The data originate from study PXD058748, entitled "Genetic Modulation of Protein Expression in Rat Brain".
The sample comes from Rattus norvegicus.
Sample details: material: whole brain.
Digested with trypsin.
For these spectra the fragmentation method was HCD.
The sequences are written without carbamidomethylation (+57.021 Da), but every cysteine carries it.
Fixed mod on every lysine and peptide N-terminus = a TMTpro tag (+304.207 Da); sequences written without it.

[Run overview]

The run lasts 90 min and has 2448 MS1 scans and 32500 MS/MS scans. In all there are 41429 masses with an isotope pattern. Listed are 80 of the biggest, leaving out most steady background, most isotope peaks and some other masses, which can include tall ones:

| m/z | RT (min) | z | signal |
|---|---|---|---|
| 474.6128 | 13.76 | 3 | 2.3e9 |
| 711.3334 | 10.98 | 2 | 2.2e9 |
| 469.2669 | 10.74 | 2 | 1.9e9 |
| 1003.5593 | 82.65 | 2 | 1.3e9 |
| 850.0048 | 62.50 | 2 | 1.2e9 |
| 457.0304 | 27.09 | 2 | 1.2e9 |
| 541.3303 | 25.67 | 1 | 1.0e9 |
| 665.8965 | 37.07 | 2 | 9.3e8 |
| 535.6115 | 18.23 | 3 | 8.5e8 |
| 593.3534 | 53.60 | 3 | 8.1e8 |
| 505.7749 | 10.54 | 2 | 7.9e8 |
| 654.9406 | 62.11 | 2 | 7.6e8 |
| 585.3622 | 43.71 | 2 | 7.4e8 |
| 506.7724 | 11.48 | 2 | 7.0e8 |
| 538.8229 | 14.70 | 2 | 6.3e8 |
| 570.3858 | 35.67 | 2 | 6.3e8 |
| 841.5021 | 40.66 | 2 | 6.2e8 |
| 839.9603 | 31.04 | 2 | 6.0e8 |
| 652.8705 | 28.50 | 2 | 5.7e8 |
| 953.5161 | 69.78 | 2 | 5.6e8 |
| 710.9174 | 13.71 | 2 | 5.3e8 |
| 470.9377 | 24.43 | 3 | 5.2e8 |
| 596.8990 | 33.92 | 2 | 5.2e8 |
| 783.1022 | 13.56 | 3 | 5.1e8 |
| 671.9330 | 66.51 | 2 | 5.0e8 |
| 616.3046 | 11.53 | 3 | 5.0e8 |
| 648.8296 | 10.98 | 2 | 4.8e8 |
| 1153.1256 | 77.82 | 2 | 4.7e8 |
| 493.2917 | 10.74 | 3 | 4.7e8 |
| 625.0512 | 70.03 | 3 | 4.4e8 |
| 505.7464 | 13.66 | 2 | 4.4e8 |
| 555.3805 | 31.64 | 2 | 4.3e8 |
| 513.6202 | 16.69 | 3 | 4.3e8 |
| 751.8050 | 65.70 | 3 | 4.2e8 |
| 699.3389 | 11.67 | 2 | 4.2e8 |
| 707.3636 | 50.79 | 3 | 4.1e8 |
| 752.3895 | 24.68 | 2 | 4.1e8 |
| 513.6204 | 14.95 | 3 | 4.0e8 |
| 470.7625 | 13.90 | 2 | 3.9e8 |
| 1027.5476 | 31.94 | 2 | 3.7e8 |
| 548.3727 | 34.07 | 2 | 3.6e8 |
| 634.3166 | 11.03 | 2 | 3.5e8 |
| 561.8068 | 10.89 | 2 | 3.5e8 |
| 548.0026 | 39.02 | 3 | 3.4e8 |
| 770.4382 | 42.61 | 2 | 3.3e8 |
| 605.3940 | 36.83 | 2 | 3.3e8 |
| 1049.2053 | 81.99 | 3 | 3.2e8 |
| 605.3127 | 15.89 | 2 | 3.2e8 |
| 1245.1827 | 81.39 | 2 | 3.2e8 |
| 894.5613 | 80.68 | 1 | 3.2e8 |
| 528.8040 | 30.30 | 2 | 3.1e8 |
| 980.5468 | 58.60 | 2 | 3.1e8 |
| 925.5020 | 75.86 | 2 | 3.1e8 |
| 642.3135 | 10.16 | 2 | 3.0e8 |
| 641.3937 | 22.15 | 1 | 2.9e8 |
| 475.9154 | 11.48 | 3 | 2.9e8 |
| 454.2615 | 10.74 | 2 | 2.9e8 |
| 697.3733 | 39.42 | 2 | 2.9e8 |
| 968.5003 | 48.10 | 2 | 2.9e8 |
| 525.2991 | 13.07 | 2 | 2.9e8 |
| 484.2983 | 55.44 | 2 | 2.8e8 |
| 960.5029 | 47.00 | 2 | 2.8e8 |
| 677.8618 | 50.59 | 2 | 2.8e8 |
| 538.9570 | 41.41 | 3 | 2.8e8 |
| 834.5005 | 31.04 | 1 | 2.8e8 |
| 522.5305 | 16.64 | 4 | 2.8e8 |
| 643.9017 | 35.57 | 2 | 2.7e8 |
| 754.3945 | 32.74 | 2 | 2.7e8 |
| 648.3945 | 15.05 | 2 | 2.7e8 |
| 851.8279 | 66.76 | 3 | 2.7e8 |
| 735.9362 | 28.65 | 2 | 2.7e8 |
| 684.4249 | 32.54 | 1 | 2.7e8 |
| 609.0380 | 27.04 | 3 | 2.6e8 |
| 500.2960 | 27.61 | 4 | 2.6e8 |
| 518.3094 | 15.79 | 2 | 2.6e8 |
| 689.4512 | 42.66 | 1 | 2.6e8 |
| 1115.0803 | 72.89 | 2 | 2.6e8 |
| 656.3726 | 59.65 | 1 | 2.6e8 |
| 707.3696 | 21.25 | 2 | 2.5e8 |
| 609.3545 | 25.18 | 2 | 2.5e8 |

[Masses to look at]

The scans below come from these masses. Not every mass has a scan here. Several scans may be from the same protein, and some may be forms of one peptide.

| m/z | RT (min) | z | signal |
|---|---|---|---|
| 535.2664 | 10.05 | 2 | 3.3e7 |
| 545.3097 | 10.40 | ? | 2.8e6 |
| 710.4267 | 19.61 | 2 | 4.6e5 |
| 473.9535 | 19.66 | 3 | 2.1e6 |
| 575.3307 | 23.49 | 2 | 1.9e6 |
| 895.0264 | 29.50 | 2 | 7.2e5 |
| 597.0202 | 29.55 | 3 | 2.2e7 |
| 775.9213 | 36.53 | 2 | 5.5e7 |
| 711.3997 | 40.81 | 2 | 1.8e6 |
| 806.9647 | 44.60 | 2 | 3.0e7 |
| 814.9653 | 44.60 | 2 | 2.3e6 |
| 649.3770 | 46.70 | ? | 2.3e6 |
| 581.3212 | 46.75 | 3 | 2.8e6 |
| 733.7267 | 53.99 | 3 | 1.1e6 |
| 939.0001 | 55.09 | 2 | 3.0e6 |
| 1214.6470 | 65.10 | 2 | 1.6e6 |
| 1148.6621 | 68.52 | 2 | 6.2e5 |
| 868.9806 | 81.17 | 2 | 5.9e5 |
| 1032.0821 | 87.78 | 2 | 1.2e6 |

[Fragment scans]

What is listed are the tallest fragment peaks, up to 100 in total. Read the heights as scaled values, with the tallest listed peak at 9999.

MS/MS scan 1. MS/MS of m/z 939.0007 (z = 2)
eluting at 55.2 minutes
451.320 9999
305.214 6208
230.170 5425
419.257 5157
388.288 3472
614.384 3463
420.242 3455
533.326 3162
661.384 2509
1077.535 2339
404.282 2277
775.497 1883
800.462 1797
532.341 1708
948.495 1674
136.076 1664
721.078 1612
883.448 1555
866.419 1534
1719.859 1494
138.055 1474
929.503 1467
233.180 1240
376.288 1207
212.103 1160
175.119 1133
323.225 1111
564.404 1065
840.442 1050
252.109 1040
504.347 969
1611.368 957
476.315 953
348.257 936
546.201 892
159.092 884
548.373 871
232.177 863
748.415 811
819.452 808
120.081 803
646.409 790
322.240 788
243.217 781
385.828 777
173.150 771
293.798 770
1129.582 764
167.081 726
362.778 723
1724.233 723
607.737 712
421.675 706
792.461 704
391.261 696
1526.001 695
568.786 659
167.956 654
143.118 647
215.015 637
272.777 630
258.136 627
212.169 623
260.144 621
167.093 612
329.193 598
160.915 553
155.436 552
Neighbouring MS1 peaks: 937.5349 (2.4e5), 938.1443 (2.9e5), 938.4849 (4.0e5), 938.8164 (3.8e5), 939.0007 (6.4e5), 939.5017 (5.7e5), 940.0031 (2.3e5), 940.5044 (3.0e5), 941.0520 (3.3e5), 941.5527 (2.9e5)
Best match: NISEAEEWYK (0.98)
Labelled peaks:
136.08: imm Y
159.09: imm W
305.21: cleaved tag
391.26: a1
419.26: b1
451.32: y1
504.35: a2
532.34: b2
614.38: y2
748.42: b4
800.46: y3
819.45: b5
929.50: y4
948.50: b6
1077.54: b7
1129.58: y6

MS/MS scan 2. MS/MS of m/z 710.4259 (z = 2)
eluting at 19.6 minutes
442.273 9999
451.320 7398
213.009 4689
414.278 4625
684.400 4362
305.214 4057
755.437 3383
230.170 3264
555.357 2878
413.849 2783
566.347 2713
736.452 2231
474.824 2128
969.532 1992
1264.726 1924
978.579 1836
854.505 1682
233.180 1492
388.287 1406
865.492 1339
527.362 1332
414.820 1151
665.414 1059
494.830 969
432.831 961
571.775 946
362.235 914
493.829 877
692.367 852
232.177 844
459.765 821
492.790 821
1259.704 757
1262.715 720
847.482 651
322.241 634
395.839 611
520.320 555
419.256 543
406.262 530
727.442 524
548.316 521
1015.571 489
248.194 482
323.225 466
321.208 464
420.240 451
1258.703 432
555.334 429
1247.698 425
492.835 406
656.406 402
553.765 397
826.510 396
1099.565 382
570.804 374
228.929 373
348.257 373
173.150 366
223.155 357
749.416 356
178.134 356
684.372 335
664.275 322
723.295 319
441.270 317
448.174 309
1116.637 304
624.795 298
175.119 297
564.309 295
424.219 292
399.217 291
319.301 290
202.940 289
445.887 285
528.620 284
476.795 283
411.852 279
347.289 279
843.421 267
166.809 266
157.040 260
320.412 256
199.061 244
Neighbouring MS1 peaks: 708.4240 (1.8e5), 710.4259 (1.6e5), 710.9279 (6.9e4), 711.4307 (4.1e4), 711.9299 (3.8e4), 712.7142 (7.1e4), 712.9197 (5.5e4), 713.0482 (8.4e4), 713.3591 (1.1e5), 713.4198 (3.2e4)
Best match: HIEAVDK (0.99)
Labelled peaks:
305.21: cleaved tag
414.28: a1
442.27: b1
451.32: y1
527.36: a2
555.36: b2
566.35: y2
656.41: a3
665.41: y3
684.40: b3
727.44: a4
736.45: y4
755.44: b4
826.51: a5
847.48: y5-H2O
854.51: b5
865.49: y5
969.53: b6
978.58: y6

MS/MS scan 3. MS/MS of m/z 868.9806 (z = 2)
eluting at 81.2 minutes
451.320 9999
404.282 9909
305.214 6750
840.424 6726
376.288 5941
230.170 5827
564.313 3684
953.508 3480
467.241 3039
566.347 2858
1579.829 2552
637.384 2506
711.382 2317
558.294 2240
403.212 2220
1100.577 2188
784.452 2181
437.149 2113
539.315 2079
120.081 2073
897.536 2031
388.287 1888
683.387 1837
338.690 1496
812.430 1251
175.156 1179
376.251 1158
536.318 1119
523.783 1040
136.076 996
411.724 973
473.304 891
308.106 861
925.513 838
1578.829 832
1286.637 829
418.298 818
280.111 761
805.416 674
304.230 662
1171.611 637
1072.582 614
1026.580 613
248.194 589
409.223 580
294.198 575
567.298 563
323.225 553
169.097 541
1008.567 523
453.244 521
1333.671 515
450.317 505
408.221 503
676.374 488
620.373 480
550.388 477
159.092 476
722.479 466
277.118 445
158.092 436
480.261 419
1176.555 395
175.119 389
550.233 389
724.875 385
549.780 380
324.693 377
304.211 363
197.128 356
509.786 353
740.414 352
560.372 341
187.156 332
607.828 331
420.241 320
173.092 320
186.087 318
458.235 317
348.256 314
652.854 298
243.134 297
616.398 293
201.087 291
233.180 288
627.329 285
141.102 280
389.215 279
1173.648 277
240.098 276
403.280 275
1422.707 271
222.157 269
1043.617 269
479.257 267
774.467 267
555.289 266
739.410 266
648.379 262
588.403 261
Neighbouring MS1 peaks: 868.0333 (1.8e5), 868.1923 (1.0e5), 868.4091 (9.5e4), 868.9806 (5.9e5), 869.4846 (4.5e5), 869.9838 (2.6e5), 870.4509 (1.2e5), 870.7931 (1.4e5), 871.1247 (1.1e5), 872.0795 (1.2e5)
Best match: VCFELFADK (0.99)
Labelled peaks:
120.08: imm F
243.13: int(EL)
277.12: int(FE)
280.11: int(CF-CO)
305.21: cleaved tag
308.11: int(CF)
376.29: a1
404.28: b1
437.15: int(CFE)
451.32: y1
536.32: a2
550.23: int(CFEL)
564.31: b2
566.35: y2
637.38: y3
683.39: a3
711.38: b3
784.45: y4
812.43: a4
840.42: b4
897.54: y5
925.51: a5
953.51: b5
1008.57: y6-H2O
1026.58: y6
1072.58: a6
1100.58: b6
1171.61: b7
1173.65: y7
1286.64: b8
1333.67: y8

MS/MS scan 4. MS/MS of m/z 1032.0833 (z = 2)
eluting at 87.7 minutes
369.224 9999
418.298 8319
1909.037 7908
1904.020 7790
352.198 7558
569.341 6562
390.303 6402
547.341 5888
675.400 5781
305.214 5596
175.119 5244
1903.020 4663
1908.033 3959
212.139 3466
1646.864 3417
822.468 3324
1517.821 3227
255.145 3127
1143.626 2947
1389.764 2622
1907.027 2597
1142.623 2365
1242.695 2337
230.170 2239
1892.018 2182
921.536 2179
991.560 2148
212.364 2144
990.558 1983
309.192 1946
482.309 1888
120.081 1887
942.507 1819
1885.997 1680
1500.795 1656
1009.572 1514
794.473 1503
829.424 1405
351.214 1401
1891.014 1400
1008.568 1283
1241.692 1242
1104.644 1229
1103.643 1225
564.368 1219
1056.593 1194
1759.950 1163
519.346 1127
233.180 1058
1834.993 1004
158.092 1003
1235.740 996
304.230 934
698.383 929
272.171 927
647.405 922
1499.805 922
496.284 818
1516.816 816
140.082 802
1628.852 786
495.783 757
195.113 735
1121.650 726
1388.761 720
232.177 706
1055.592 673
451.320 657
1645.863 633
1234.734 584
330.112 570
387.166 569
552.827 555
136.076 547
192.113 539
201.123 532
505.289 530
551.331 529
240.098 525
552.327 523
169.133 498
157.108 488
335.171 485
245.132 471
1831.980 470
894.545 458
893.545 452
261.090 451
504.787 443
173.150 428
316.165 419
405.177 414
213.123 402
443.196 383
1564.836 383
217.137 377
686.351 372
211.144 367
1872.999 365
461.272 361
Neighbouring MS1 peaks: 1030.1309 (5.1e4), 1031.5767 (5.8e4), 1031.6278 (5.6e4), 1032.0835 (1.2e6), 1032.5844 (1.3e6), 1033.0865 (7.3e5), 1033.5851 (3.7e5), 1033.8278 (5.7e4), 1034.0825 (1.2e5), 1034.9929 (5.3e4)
Best match: LEQFVSILMESIPPR (0.99)
Labelled peaks:
120.08: imm F
157.11: y1-H2O
158.09: y1-NH3
175.12: y1
195.11: int(PP)
201.12: int(SI)
211.14: int(IP)
217.14: int(LM-CO)
245.13: int(LM)
255.15: y2-NH3
261.09: int(ME)
272.17: y2
305.21: cleaved tag
351.21: y3-H2O
352.20: y3-NH3
369.22: y3
387.17: int(EQF-H2O)
390.30: a1
405.18: int(EQF)
418.30: b1
482.31: y4
519.35: a2
547.34: b2
551.33: y5-H2O
569.34: y5
647.41: a3
675.40: b3
698.38: y6
794.47: a4
822.47: b4
829.42: y7
893.55: a5
894.55: a5 iso1
921.54: b5
942.51: y8
990.56: b6-H2O
991.56: b6-H2O iso1
1008.57: b6
1009.57: b6 iso1
1055.59: y9
1103.64: b7-H2O
1104.64: b7-H2O iso1
1121.65: b7
1142.62: y10
1143.63: y10 iso1
1234.73: b8
1241.69: y11
1388.76: y12
1499.81: y13-NH3
1516.82: y13
1564.84: b11-NH3
1645.86: y14

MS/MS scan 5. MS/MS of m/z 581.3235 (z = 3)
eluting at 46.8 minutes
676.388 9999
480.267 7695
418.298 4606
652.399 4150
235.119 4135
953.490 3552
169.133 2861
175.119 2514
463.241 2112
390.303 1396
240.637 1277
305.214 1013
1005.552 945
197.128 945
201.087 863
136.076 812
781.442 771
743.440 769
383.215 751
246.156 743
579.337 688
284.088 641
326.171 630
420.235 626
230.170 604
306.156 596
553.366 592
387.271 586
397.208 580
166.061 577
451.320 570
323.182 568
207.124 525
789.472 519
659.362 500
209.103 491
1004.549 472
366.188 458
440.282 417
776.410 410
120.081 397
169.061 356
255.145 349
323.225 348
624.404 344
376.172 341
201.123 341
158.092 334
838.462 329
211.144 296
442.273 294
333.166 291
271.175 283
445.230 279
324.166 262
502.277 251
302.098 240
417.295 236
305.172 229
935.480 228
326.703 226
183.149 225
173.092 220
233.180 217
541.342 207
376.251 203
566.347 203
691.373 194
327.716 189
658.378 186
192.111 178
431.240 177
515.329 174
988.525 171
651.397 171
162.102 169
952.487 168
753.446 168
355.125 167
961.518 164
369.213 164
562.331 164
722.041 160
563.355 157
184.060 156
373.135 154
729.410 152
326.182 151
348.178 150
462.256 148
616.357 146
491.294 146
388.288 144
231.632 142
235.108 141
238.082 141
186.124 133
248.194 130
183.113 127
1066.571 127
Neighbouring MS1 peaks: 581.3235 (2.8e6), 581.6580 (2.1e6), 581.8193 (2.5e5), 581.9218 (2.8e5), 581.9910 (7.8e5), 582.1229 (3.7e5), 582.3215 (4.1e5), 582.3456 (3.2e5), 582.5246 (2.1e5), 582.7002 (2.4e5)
Best match: LYAEGDIPVPHAR (0.99)
Labelled peaks:
136.08: imm Y
158.09: y1-NH3
169.13: int(PV-CO)
173.09: int(AE-CO)
175.12: y1
183.15: int(IP-CO)
192.11: y3^2
197.13: int(PV)
201.09: int(AE)
207.12: int(PH-CO)
209.10: int(HA)
211.14: int(IP)
235.11: int(YA)
235.12: int(PH)
240.64: y4^2
246.16: y2
284.09: int(EGD-H2O)
302.10: int(EGD)
305.21: cleaved tag
306.16: int(PHA)
326.17: int(DIP)
366.19: y3-NH3
373.14: int(AEGD)
383.22: y3
390.30: a1
418.30: b1
431.24: int(PVPH)
462.26: y4-H2O
463.24: y4-NH3
480.27: y4
502.28: int(PVPHA)
553.37: a2
563.36: b2-H2O
579.34: y5
624.40: a3
652.40: b3
659.36: y6-NH3
676.39: y6
753.45: a4
781.44: b4
789.47: y7
838.46: b5
935.48: b6-H2O
953.49: b6
961.52: y9
1066.57: b7

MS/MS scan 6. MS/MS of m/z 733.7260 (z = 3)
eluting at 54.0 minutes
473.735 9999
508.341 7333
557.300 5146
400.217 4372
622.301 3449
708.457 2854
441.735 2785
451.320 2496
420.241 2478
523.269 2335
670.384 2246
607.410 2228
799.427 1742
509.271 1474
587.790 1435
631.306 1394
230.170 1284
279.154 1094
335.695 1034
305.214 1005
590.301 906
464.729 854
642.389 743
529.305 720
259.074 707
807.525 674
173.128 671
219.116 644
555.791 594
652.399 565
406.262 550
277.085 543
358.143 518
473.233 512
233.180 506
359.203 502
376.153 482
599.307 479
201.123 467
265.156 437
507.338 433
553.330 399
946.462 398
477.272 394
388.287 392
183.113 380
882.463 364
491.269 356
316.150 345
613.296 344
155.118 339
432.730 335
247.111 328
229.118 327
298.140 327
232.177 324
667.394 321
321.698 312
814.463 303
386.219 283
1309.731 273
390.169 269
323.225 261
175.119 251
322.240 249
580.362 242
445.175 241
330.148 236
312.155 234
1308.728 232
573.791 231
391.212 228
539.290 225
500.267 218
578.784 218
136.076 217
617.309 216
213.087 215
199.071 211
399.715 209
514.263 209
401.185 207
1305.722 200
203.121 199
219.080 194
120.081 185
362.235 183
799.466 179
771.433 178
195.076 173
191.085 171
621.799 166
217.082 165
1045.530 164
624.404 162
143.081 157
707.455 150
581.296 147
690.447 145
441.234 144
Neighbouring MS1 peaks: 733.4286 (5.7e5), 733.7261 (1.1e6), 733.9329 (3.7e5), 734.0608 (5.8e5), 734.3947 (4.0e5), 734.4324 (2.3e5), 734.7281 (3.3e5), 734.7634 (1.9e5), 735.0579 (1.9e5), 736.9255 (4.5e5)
Best match: DHIEM[+15.9949]VESMVTVGK (0.99)
Labelled peaks:
173.13: int(VT-CO)
183.11: int(VT-H2O)
191.09: int(SM-CO)
199.07: int(ES-H2O)
201.12: int(VT)
217.08: int(ES)
219.08: int(SM)
219.12: int(M[+15.9949]V-CO)
229.12: int(VE)
247.11: int(M[+15.9949]V)
259.07: int(EM[+15.9949]-H2O)
277.09: int(EM[+15.9949])
279.15: b2^2
298.14: int(VES-H2O)
305.21: cleaved tag
316.15: int(VES)
335.70: b3^2
358.14: int(EM[+15.9949]V-H2O)
376.15: int(EM[+15.9949]V)
390.17: int(IEM[+15.9949])
391.21: b4-H2O^2
400.22: b4^2
420.24: b1
451.32: y1
464.73: b5-H2O^2
473.74: b5^2
508.34: y2
514.26: b6-H2O^2
523.27: b6^2
529.31: a2
539.29: b2-H2O
557.30: b2
578.78: b7-H2O^2
587.79: b7^2
607.41: y3
622.30: b8-H2O^2
631.31: b8^2
642.39: a3
670.38: b3
690.45: y4-H2O
708.46: y4
771.43: a4
799.43: b4
807.53: y5
882.46: b5-CH4SO
946.46: b5
1045.53: b6

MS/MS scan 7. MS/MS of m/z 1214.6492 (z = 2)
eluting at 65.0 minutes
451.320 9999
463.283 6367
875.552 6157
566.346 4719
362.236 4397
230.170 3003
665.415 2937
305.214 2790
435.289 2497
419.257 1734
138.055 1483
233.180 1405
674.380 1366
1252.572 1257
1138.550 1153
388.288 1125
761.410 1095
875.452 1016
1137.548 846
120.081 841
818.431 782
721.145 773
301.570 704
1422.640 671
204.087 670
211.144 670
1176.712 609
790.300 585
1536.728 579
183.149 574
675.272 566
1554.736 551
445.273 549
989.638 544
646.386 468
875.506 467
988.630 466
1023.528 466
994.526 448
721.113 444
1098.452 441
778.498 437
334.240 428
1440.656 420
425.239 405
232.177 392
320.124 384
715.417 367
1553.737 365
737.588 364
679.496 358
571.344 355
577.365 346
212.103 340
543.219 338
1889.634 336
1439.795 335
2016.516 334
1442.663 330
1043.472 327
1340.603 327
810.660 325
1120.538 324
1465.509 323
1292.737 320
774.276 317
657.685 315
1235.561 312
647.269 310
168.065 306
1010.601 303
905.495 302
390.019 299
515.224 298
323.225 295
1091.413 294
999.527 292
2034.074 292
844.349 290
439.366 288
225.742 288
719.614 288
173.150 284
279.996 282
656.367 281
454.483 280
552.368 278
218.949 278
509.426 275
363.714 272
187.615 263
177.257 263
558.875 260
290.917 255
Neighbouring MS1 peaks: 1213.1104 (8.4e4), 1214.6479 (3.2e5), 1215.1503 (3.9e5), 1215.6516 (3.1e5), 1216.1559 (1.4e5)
Best match: GTPNSGGFDDSTLPLVDK (0.99)
Labelled peaks:
120.08: imm F
183.15: int(LP-CO)
211.14: int(LP)
212.10: int(PN)
305.21: cleaved tag
320.12: int(GFD)
334.24: a1
362.24: b1
425.24: int(PLVD)
435.29: a2
445.27: b2-H2O
451.32: y1
463.28: b2
566.35: y2
646.39: a4
656.37: b4-H2O
665.42: y3
674.38: b4
761.41: b5
778.50: y4
818.43: b6
875.45: b7
875.55: y5
988.63: y6
989.64: y6 iso1
1137.55: b9
1138.55: b9 iso1
1176.71: y8
1252.57: b10
1422.64: b12-H2O
1440.66: b12
1553.74: b13
1554.74: b13 iso1

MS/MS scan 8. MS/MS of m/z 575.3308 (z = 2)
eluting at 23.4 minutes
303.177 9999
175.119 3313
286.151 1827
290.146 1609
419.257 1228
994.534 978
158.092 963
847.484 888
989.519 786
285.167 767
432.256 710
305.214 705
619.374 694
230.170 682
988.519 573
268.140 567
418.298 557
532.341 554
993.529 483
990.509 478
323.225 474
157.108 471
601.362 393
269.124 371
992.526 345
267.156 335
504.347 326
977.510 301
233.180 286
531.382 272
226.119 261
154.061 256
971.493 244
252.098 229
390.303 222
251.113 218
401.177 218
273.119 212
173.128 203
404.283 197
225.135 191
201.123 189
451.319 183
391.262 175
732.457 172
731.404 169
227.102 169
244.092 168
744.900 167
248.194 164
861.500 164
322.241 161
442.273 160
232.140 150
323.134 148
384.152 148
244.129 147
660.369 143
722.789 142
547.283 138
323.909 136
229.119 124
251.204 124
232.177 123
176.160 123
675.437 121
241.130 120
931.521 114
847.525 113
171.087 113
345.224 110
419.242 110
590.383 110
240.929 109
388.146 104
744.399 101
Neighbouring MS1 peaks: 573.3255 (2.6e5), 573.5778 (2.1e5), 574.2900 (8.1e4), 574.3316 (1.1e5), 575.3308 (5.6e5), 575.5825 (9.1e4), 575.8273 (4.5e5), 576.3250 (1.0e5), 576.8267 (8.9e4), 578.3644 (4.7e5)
Best match: NLSLDQR (0.99)
Labelled peaks:
157.11: y1-H2O
158.09: y1-NH3
173.13: int(LS-CO)
175.12: y1
201.12: int(LS)
229.12: int(LD)
244.09: int(DQ)
285.17: y2-H2O
286.15: y2-NH3
303.18: y2
305.21: cleaved tag
391.26: a1
401.18: y3-NH3
419.26: b1
504.35: a2
532.34: b2
601.36: b3-H2O
619.37: b3
731.40: y6
732.46: b4
847.48: b5

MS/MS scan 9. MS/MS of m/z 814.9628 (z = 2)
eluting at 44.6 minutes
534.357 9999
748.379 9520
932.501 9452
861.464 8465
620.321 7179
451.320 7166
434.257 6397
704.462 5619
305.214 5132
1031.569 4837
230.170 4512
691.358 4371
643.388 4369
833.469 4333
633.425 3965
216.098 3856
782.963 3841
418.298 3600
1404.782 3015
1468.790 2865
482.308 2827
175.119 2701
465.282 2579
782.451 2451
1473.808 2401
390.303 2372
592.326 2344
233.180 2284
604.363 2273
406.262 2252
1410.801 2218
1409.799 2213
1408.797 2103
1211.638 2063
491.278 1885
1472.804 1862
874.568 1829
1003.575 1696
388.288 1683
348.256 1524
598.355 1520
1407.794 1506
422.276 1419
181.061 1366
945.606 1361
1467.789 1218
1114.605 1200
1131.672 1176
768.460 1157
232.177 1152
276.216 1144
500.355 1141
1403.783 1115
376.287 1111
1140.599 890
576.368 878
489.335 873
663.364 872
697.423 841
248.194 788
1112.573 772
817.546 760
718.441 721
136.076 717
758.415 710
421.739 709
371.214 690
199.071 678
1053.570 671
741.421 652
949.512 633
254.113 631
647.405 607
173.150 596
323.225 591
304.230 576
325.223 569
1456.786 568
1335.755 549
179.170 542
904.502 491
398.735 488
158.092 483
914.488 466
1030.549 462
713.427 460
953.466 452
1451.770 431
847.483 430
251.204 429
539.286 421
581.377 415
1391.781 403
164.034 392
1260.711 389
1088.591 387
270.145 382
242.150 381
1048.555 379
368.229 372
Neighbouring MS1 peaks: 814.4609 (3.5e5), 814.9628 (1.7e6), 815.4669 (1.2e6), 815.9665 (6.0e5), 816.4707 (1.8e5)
Best match: EGEAGIAVM[+15.9949]K (0.99)
Labelled peaks:
242.15: int(AGI)
305.21: cleaved tag
406.26: a1
434.26: b1
451.32: y1
491.28: b2
534.36: y2-CH4SO
592.33: a3
598.36: y2
620.32: b3
633.43: y3-CH4SO
663.36: a4
691.36: b4
697.42: y3
704.46: y4-CH4SO
748.38: b5
768.46: y4
782.96: parent-CH4SO^2
817.55: y5-CH4SO
833.47: a6
861.46: b6
874.57: y6-CH4SO
904.50: a7
914.49: b7-H2O
932.50: b7
945.61: y7-CH4SO
1003.58: a8
1031.57: b8
1114.61: b9-CH4SO
1131.67: y9-CH4SO

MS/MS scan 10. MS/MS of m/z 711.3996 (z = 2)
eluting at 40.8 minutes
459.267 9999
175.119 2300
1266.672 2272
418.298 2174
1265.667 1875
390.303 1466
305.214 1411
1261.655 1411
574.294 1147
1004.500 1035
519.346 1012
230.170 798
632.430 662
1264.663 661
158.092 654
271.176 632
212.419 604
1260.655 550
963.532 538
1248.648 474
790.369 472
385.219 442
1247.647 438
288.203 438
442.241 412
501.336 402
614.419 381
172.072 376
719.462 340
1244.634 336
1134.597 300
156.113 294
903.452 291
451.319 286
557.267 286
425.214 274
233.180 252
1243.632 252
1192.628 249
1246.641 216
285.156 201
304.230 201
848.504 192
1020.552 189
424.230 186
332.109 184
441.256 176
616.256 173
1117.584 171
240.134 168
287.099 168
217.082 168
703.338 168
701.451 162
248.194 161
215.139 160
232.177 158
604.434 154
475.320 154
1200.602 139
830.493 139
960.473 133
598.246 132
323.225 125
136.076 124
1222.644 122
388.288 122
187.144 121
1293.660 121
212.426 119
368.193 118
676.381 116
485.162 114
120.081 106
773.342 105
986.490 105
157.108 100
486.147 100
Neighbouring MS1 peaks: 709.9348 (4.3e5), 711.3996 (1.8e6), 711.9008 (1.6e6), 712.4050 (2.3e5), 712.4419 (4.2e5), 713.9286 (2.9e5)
Best match: ITISEDGNLR (0.99)
Labelled peaks:
157.11: y1-H2O
158.09: y1-NH3
172.07: int(GN)
175.12: y1
187.14: int(TI-CO)
215.14: int(TI)
217.08: int(SE)
271.18: y2-NH3
285.16: int(GNL)
287.10: int(DGN)
288.20: y2
305.21: cleaved tag
332.11: int(SED)
385.22: y3-NH3
390.30: a1
418.30: b1
441.26: y4-H2O
442.24: y4-NH3
459.27: y4
501.34: b2-H2O
519.35: b2
557.27: y5-NH3
574.29: y5
604.43: a3
614.42: b3-H2O
632.43: b3
701.45: b4-H2O
703.34: y6
719.46: b4
773.34: y7-NH3
790.37: y7
830.49: b5-H2O
848.50: b5
903.45: y8
963.53: b6
986.49: y9-H2O
1004.50: y9
1020.55: b7
1134.60: b8

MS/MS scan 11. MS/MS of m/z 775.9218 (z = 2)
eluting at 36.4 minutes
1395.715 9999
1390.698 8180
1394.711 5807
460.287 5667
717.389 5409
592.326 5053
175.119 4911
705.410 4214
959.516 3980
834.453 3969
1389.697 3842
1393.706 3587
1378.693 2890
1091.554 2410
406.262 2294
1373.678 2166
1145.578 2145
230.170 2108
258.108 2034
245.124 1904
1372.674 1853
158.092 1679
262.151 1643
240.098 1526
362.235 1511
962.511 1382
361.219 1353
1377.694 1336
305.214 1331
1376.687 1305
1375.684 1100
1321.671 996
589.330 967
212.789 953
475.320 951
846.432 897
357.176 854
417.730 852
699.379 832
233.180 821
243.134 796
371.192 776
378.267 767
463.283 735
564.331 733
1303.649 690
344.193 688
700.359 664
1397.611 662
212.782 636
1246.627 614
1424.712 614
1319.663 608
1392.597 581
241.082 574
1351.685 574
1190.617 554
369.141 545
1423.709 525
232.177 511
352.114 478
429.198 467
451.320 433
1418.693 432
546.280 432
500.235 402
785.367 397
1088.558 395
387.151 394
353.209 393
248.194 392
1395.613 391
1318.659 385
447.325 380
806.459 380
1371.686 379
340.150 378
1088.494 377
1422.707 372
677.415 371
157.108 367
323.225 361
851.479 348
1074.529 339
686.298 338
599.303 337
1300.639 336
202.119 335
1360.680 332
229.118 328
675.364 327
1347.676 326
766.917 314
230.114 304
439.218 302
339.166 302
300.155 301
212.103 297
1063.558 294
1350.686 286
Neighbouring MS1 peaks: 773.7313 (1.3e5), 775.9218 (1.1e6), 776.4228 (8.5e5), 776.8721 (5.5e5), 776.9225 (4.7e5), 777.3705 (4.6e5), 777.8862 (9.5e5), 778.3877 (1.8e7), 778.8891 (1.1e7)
Best match: TGELEQEVVSR (0.99)
Labelled peaks:
157.11: y1-H2O
158.09: y1-NH3
175.12: y1
229.12: int(EV)
230.11: int(EQ-CO)
240.10: int(EQ-H2O)
243.13: int(EL)
245.12: y2-NH3
258.11: int(EQ)
262.15: y2
300.16: int(GEL)
305.21: cleaved tag
339.17: int(QEV-H2O)
344.19: y3-NH3
357.18: int(QEV)
361.22: y3
369.14: int(EQE-H2O)
371.19: int(LEQ)
378.27: a1
387.15: int(EQE)
406.26: b1
429.20: int(GELE)
460.29: y4
463.28: b2
500.24: int(ELEQ)
564.33: a3
589.33: y5
592.33: b3
677.42: a4
699.38: y6-H2O
700.36: y6-NH3
705.41: b4
717.39: y6
766.92: parent-H2O^2
806.46: a5
834.45: b5
846.43: y7
959.52: y8
962.51: b6
1063.56: a7
1074.53: b7-NH3
1088.56: y9
1091.55: b7
1145.58: y10
1190.62: b8

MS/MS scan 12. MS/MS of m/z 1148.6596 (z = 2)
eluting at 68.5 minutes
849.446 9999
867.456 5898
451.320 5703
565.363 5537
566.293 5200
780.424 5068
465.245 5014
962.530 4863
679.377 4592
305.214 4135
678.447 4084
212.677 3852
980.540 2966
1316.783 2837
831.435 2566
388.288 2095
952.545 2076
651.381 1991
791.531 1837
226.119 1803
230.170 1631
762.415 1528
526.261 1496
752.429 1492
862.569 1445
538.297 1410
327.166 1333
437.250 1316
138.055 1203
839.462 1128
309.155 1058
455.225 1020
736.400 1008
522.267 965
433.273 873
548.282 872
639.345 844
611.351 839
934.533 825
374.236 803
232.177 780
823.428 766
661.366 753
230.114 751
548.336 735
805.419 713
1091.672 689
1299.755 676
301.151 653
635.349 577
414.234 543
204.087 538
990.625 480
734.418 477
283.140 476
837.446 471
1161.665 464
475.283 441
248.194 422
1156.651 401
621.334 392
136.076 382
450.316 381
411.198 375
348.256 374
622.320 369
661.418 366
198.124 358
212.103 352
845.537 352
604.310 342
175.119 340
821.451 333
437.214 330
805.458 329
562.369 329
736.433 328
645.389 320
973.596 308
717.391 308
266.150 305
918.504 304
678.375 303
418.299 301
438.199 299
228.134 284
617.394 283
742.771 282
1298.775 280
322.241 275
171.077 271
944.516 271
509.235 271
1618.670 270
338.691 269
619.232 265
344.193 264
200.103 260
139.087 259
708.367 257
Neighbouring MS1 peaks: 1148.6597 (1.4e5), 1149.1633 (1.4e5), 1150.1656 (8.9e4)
Best match: CTLTSIPQTQALLNK (0.99)
Labelled peaks:
198.12: int(PQ-CO)
200.10: int(QA)
212.10: int(QT-H2O)
226.12: int(PQ)
228.13: int(LN)
230.11: int(QT)
283.14: int(TQA-H2O)
301.15: int(TQA)
305.21: cleaved tag
309.16: int(PQT-H2O)
327.17: int(PQT)
414.23: int(TQAL)
437.25: a1
451.32: y1
455.23: int(PQTQ)
465.25: b1
526.26: int(PQTQA)
538.30: a2
548.28: b2-H2O
548.34: y2-NH3
565.36: y2
566.29: b2
639.35: int(PQTQAL)
651.38: a3
661.37: b3-H2O
661.42: y3-NH3
678.45: y3
679.38: b3
752.43: a4
762.42: b4-H2O
780.42: b4
791.53: y4
839.46: a5
845.54: y5-NH3
849.45: b5-H2O
862.57: y5
867.46: b5
952.55: a6
962.53: b6-H2O
973.60: y6-NH3
980.54: b6
990.63: y6
1091.67: y7
1298.78: y9-H2O
1299.76: y9-NH3
1316.78: y9

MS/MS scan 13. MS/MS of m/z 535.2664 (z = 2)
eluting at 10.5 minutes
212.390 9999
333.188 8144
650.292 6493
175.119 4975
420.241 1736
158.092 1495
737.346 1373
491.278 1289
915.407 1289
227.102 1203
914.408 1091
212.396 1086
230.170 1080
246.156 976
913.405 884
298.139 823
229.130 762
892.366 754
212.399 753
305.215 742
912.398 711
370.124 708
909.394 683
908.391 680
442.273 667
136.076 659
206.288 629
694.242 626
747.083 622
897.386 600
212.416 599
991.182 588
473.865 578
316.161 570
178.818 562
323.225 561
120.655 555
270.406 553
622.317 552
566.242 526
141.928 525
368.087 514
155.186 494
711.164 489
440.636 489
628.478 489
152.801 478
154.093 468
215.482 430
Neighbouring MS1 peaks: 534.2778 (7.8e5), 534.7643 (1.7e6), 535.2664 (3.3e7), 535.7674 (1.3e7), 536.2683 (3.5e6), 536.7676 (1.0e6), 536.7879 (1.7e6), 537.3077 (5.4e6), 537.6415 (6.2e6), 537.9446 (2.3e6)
Best match: DAMDSAR (0.90)
Labelled peaks:
158.09: y1-NH3
175.12: y1
229.13: y2-NH3
246.16: y2
305.22: cleaved tag
316.16: y3-NH3
333.19: y3
420.24: b1
491.28: b2
622.32: b3
650.29: y6
737.35: b4

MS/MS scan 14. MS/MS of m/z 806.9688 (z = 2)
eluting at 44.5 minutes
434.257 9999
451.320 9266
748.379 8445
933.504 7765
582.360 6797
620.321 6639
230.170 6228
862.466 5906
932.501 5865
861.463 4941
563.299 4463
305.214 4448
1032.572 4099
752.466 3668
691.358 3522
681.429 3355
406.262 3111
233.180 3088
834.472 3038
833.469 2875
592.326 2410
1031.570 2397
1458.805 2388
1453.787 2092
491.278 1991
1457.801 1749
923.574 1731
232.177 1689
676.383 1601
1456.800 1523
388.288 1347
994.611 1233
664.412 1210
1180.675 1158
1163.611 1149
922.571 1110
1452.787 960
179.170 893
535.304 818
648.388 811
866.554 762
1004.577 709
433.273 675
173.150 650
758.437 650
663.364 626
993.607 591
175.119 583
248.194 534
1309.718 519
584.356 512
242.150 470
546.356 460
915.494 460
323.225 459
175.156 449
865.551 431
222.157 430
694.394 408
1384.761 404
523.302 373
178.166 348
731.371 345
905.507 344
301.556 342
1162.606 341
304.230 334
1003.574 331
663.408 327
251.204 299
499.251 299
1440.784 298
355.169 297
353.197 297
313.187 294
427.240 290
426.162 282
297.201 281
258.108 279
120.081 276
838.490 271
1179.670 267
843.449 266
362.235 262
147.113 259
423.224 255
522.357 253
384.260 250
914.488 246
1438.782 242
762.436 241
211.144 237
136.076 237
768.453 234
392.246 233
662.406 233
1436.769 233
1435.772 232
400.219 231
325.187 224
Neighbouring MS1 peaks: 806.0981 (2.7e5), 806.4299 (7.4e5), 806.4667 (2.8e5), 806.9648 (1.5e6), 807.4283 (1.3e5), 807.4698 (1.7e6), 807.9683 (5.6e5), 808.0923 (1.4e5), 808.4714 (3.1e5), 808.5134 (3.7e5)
Relative to scan 9, this peptide measures about 15.99 Da lighter. Shared peaks include that scan's b2, b3, b4, b5, b6, b7, b8 and y1. Moved by the same mass: that scan's y2 to 582.36, y3 to 681.43, y4 to 752.47.
Best match: EGEAGIAVMK (0.99)
Labelled peaks:
242.15: int(AGI)
258.11: int(GEA)
305.21: cleaved tag
313.19: int(AGIA)
406.26: a1
434.26: b1
451.32: y1
491.28: b2
582.36: y2
592.33: a3
620.32: b3
663.36: a4
681.43: y3
691.36: b4
748.38: b5
752.47: y4
833.47: a6
834.47: a6 iso1
843.45: b6-H2O
861.46: b6
865.55: y5
914.49: b7-H2O
922.57: y6
932.50: b7
993.61: y7
1003.57: a8
1031.57: b8
1162.61: b9
1179.67: y9

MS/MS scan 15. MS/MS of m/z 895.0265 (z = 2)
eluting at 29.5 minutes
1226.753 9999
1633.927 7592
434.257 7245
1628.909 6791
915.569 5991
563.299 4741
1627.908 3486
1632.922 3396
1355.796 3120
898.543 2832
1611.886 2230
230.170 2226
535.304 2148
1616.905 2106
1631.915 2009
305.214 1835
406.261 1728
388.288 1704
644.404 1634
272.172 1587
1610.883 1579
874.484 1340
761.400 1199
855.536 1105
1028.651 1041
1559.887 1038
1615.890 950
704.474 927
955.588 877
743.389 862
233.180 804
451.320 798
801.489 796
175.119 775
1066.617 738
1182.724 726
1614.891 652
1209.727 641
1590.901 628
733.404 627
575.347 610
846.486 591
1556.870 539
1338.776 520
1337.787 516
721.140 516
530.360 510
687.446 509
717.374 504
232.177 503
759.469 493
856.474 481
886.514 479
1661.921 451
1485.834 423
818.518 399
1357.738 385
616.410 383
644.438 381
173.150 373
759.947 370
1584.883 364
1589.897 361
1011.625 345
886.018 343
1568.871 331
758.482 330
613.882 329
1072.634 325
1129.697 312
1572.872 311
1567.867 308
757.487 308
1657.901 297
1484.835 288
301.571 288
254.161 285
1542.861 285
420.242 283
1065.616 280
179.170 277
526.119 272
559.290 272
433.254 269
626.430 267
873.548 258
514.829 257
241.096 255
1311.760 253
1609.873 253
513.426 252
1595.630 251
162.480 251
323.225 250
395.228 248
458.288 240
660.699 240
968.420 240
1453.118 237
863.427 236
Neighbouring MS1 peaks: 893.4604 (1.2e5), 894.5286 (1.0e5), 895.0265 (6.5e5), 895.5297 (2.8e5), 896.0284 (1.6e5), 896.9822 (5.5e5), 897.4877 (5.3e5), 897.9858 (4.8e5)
Best match: EEPTLPNKPR (0.99)
Labelled peaks:
175.12: y1
254.16: y2-H2O
272.17: y2
305.21: cleaved tag
406.26: a1
434.26: b1
458.29: y5^2
514.83: y6^2
530.36: int(KP)
535.30: a2
563.30: b2
613.88: y8^2
644.40: int(PNK)
687.45: y3-NH3
704.47: y3
733.40: a4
743.39: b4-H2O
757.49: int(LPNK)
761.40: b4
801.49: y4-NH3
818.52: y4
846.49: a5
856.47: b5-H2O
874.48: b5
886.02: parent-H2O^2
886.51: parent-NH3^2
898.54: y5-NH3
915.57: y5
955.59: int(PTLPNK)
1011.63: y6-NH3
1028.65: y6
1129.70: y7
1209.73: y8-NH3
1226.75: y8
1337.79: y9-H2O
1338.78: y9-NH3
1355.80: y9

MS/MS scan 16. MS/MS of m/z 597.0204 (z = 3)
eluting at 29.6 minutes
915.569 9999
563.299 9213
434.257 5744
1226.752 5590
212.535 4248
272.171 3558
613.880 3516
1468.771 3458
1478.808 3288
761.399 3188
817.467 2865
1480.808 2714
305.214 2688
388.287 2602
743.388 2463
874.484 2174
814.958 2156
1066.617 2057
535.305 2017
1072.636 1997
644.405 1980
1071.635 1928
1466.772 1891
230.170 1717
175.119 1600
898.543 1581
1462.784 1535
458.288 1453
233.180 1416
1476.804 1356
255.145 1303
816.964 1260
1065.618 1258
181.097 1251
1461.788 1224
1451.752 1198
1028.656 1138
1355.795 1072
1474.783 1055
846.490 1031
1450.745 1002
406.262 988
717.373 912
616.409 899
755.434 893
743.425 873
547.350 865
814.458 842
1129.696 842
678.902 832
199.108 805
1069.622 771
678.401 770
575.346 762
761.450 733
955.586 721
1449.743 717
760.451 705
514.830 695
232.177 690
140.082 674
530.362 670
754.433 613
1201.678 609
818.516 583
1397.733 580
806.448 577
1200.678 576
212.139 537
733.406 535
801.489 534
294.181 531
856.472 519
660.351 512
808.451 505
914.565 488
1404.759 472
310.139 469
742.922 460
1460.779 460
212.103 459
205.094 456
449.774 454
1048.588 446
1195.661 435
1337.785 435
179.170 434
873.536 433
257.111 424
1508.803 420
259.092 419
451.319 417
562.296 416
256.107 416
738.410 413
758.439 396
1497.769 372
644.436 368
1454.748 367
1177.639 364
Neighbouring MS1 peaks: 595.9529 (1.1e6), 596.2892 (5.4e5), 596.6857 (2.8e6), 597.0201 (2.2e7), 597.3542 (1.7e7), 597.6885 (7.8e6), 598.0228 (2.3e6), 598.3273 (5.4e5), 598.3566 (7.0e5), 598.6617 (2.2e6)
Same neutral mass as scan 15, at another charge and at about the same time. Recurring here: that scan's y5, y5^2, y6, y6^2, y7, y8, y8^2 and y9.
Best match: EEPTLPNKPR (0.99)
Labelled peaks:
175.12: y1
181.10: int(PT-H2O)
199.11: int(PT)
212.10: int(PN)
255.15: y2-NH3
272.17: y2
305.21: cleaved tag
406.26: a1
434.26: b1
449.77: y5-NH3^2
458.29: y5^2
514.83: y6^2
530.36: int(KP)
535.31: a2
547.35: int(NK)
563.30: b2
613.88: y8^2
644.41: int(PNK)
660.35: b3
678.40: y9^2
678.90: y9^2 iso1
733.41: a4
743.39: b4-H2O
761.40: b4
801.49: y4-NH3
818.52: y4
846.49: a5
856.47: b5-H2O
874.48: b5
898.54: y5-NH3
915.57: y5
955.59: int(PTLPNK)
1028.66: y6
1129.70: y7
1226.75: y8
1337.79: y9-H2O
1355.80: y9

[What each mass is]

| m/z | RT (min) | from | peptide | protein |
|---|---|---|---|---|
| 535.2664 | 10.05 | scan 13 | DAMDSAR | Ecpas |
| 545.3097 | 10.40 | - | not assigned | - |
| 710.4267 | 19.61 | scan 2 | HIEAVDK | Zfp638 |
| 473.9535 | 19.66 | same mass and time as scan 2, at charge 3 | HIEAVDK | Zfp638 |
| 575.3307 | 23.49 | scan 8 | NLSLDQR | Arvcf |
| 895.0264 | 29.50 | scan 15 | EEPTLPNKPR | Slc24a2 |
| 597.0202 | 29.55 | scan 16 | EEPTLPNKPR | Slc24a2 |
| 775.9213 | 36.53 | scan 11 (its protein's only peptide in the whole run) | TGELEQEVVSR | Dbnl (rests on one peptide) |
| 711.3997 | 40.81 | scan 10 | ITISEDGNLR | Cntn4 |
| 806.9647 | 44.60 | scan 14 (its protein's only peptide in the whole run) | EGEAGIAVMK | Eci1 (rests on one peptide) |
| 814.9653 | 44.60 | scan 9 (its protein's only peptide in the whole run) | EGEAGIAVM[+15.9949]K | Eci1 (rests on one peptide) |
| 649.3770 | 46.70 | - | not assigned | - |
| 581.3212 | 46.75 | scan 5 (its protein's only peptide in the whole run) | LYAEGDIPVPHAR | Qprt (rests on one peptide) |
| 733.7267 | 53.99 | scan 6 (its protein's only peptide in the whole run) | DHIEM[+15.9949]VESMVTVGK | Hint3 (rests on one peptide) |
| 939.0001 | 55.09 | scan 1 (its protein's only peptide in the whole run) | NISEAEEWYK | Des (rests on one peptide) |
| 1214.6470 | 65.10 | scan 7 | GTPNSGGFDDSTLPLVDK | Arvcf |
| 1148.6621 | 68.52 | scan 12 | CTLTSIPQTQALLNK | Sec24b |
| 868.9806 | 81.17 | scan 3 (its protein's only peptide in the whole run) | VCFELFADK | Ppia (rests on one peptide) |
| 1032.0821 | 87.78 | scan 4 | LEQFVSILMESIPPR | Pnp |

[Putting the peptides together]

- Scans 7 and 8: 2 peptides of Splicing regulator ARVCF (Arvcf, B4F7F3). These scans cover residues 730-736 and 855-872 of its 973 residues.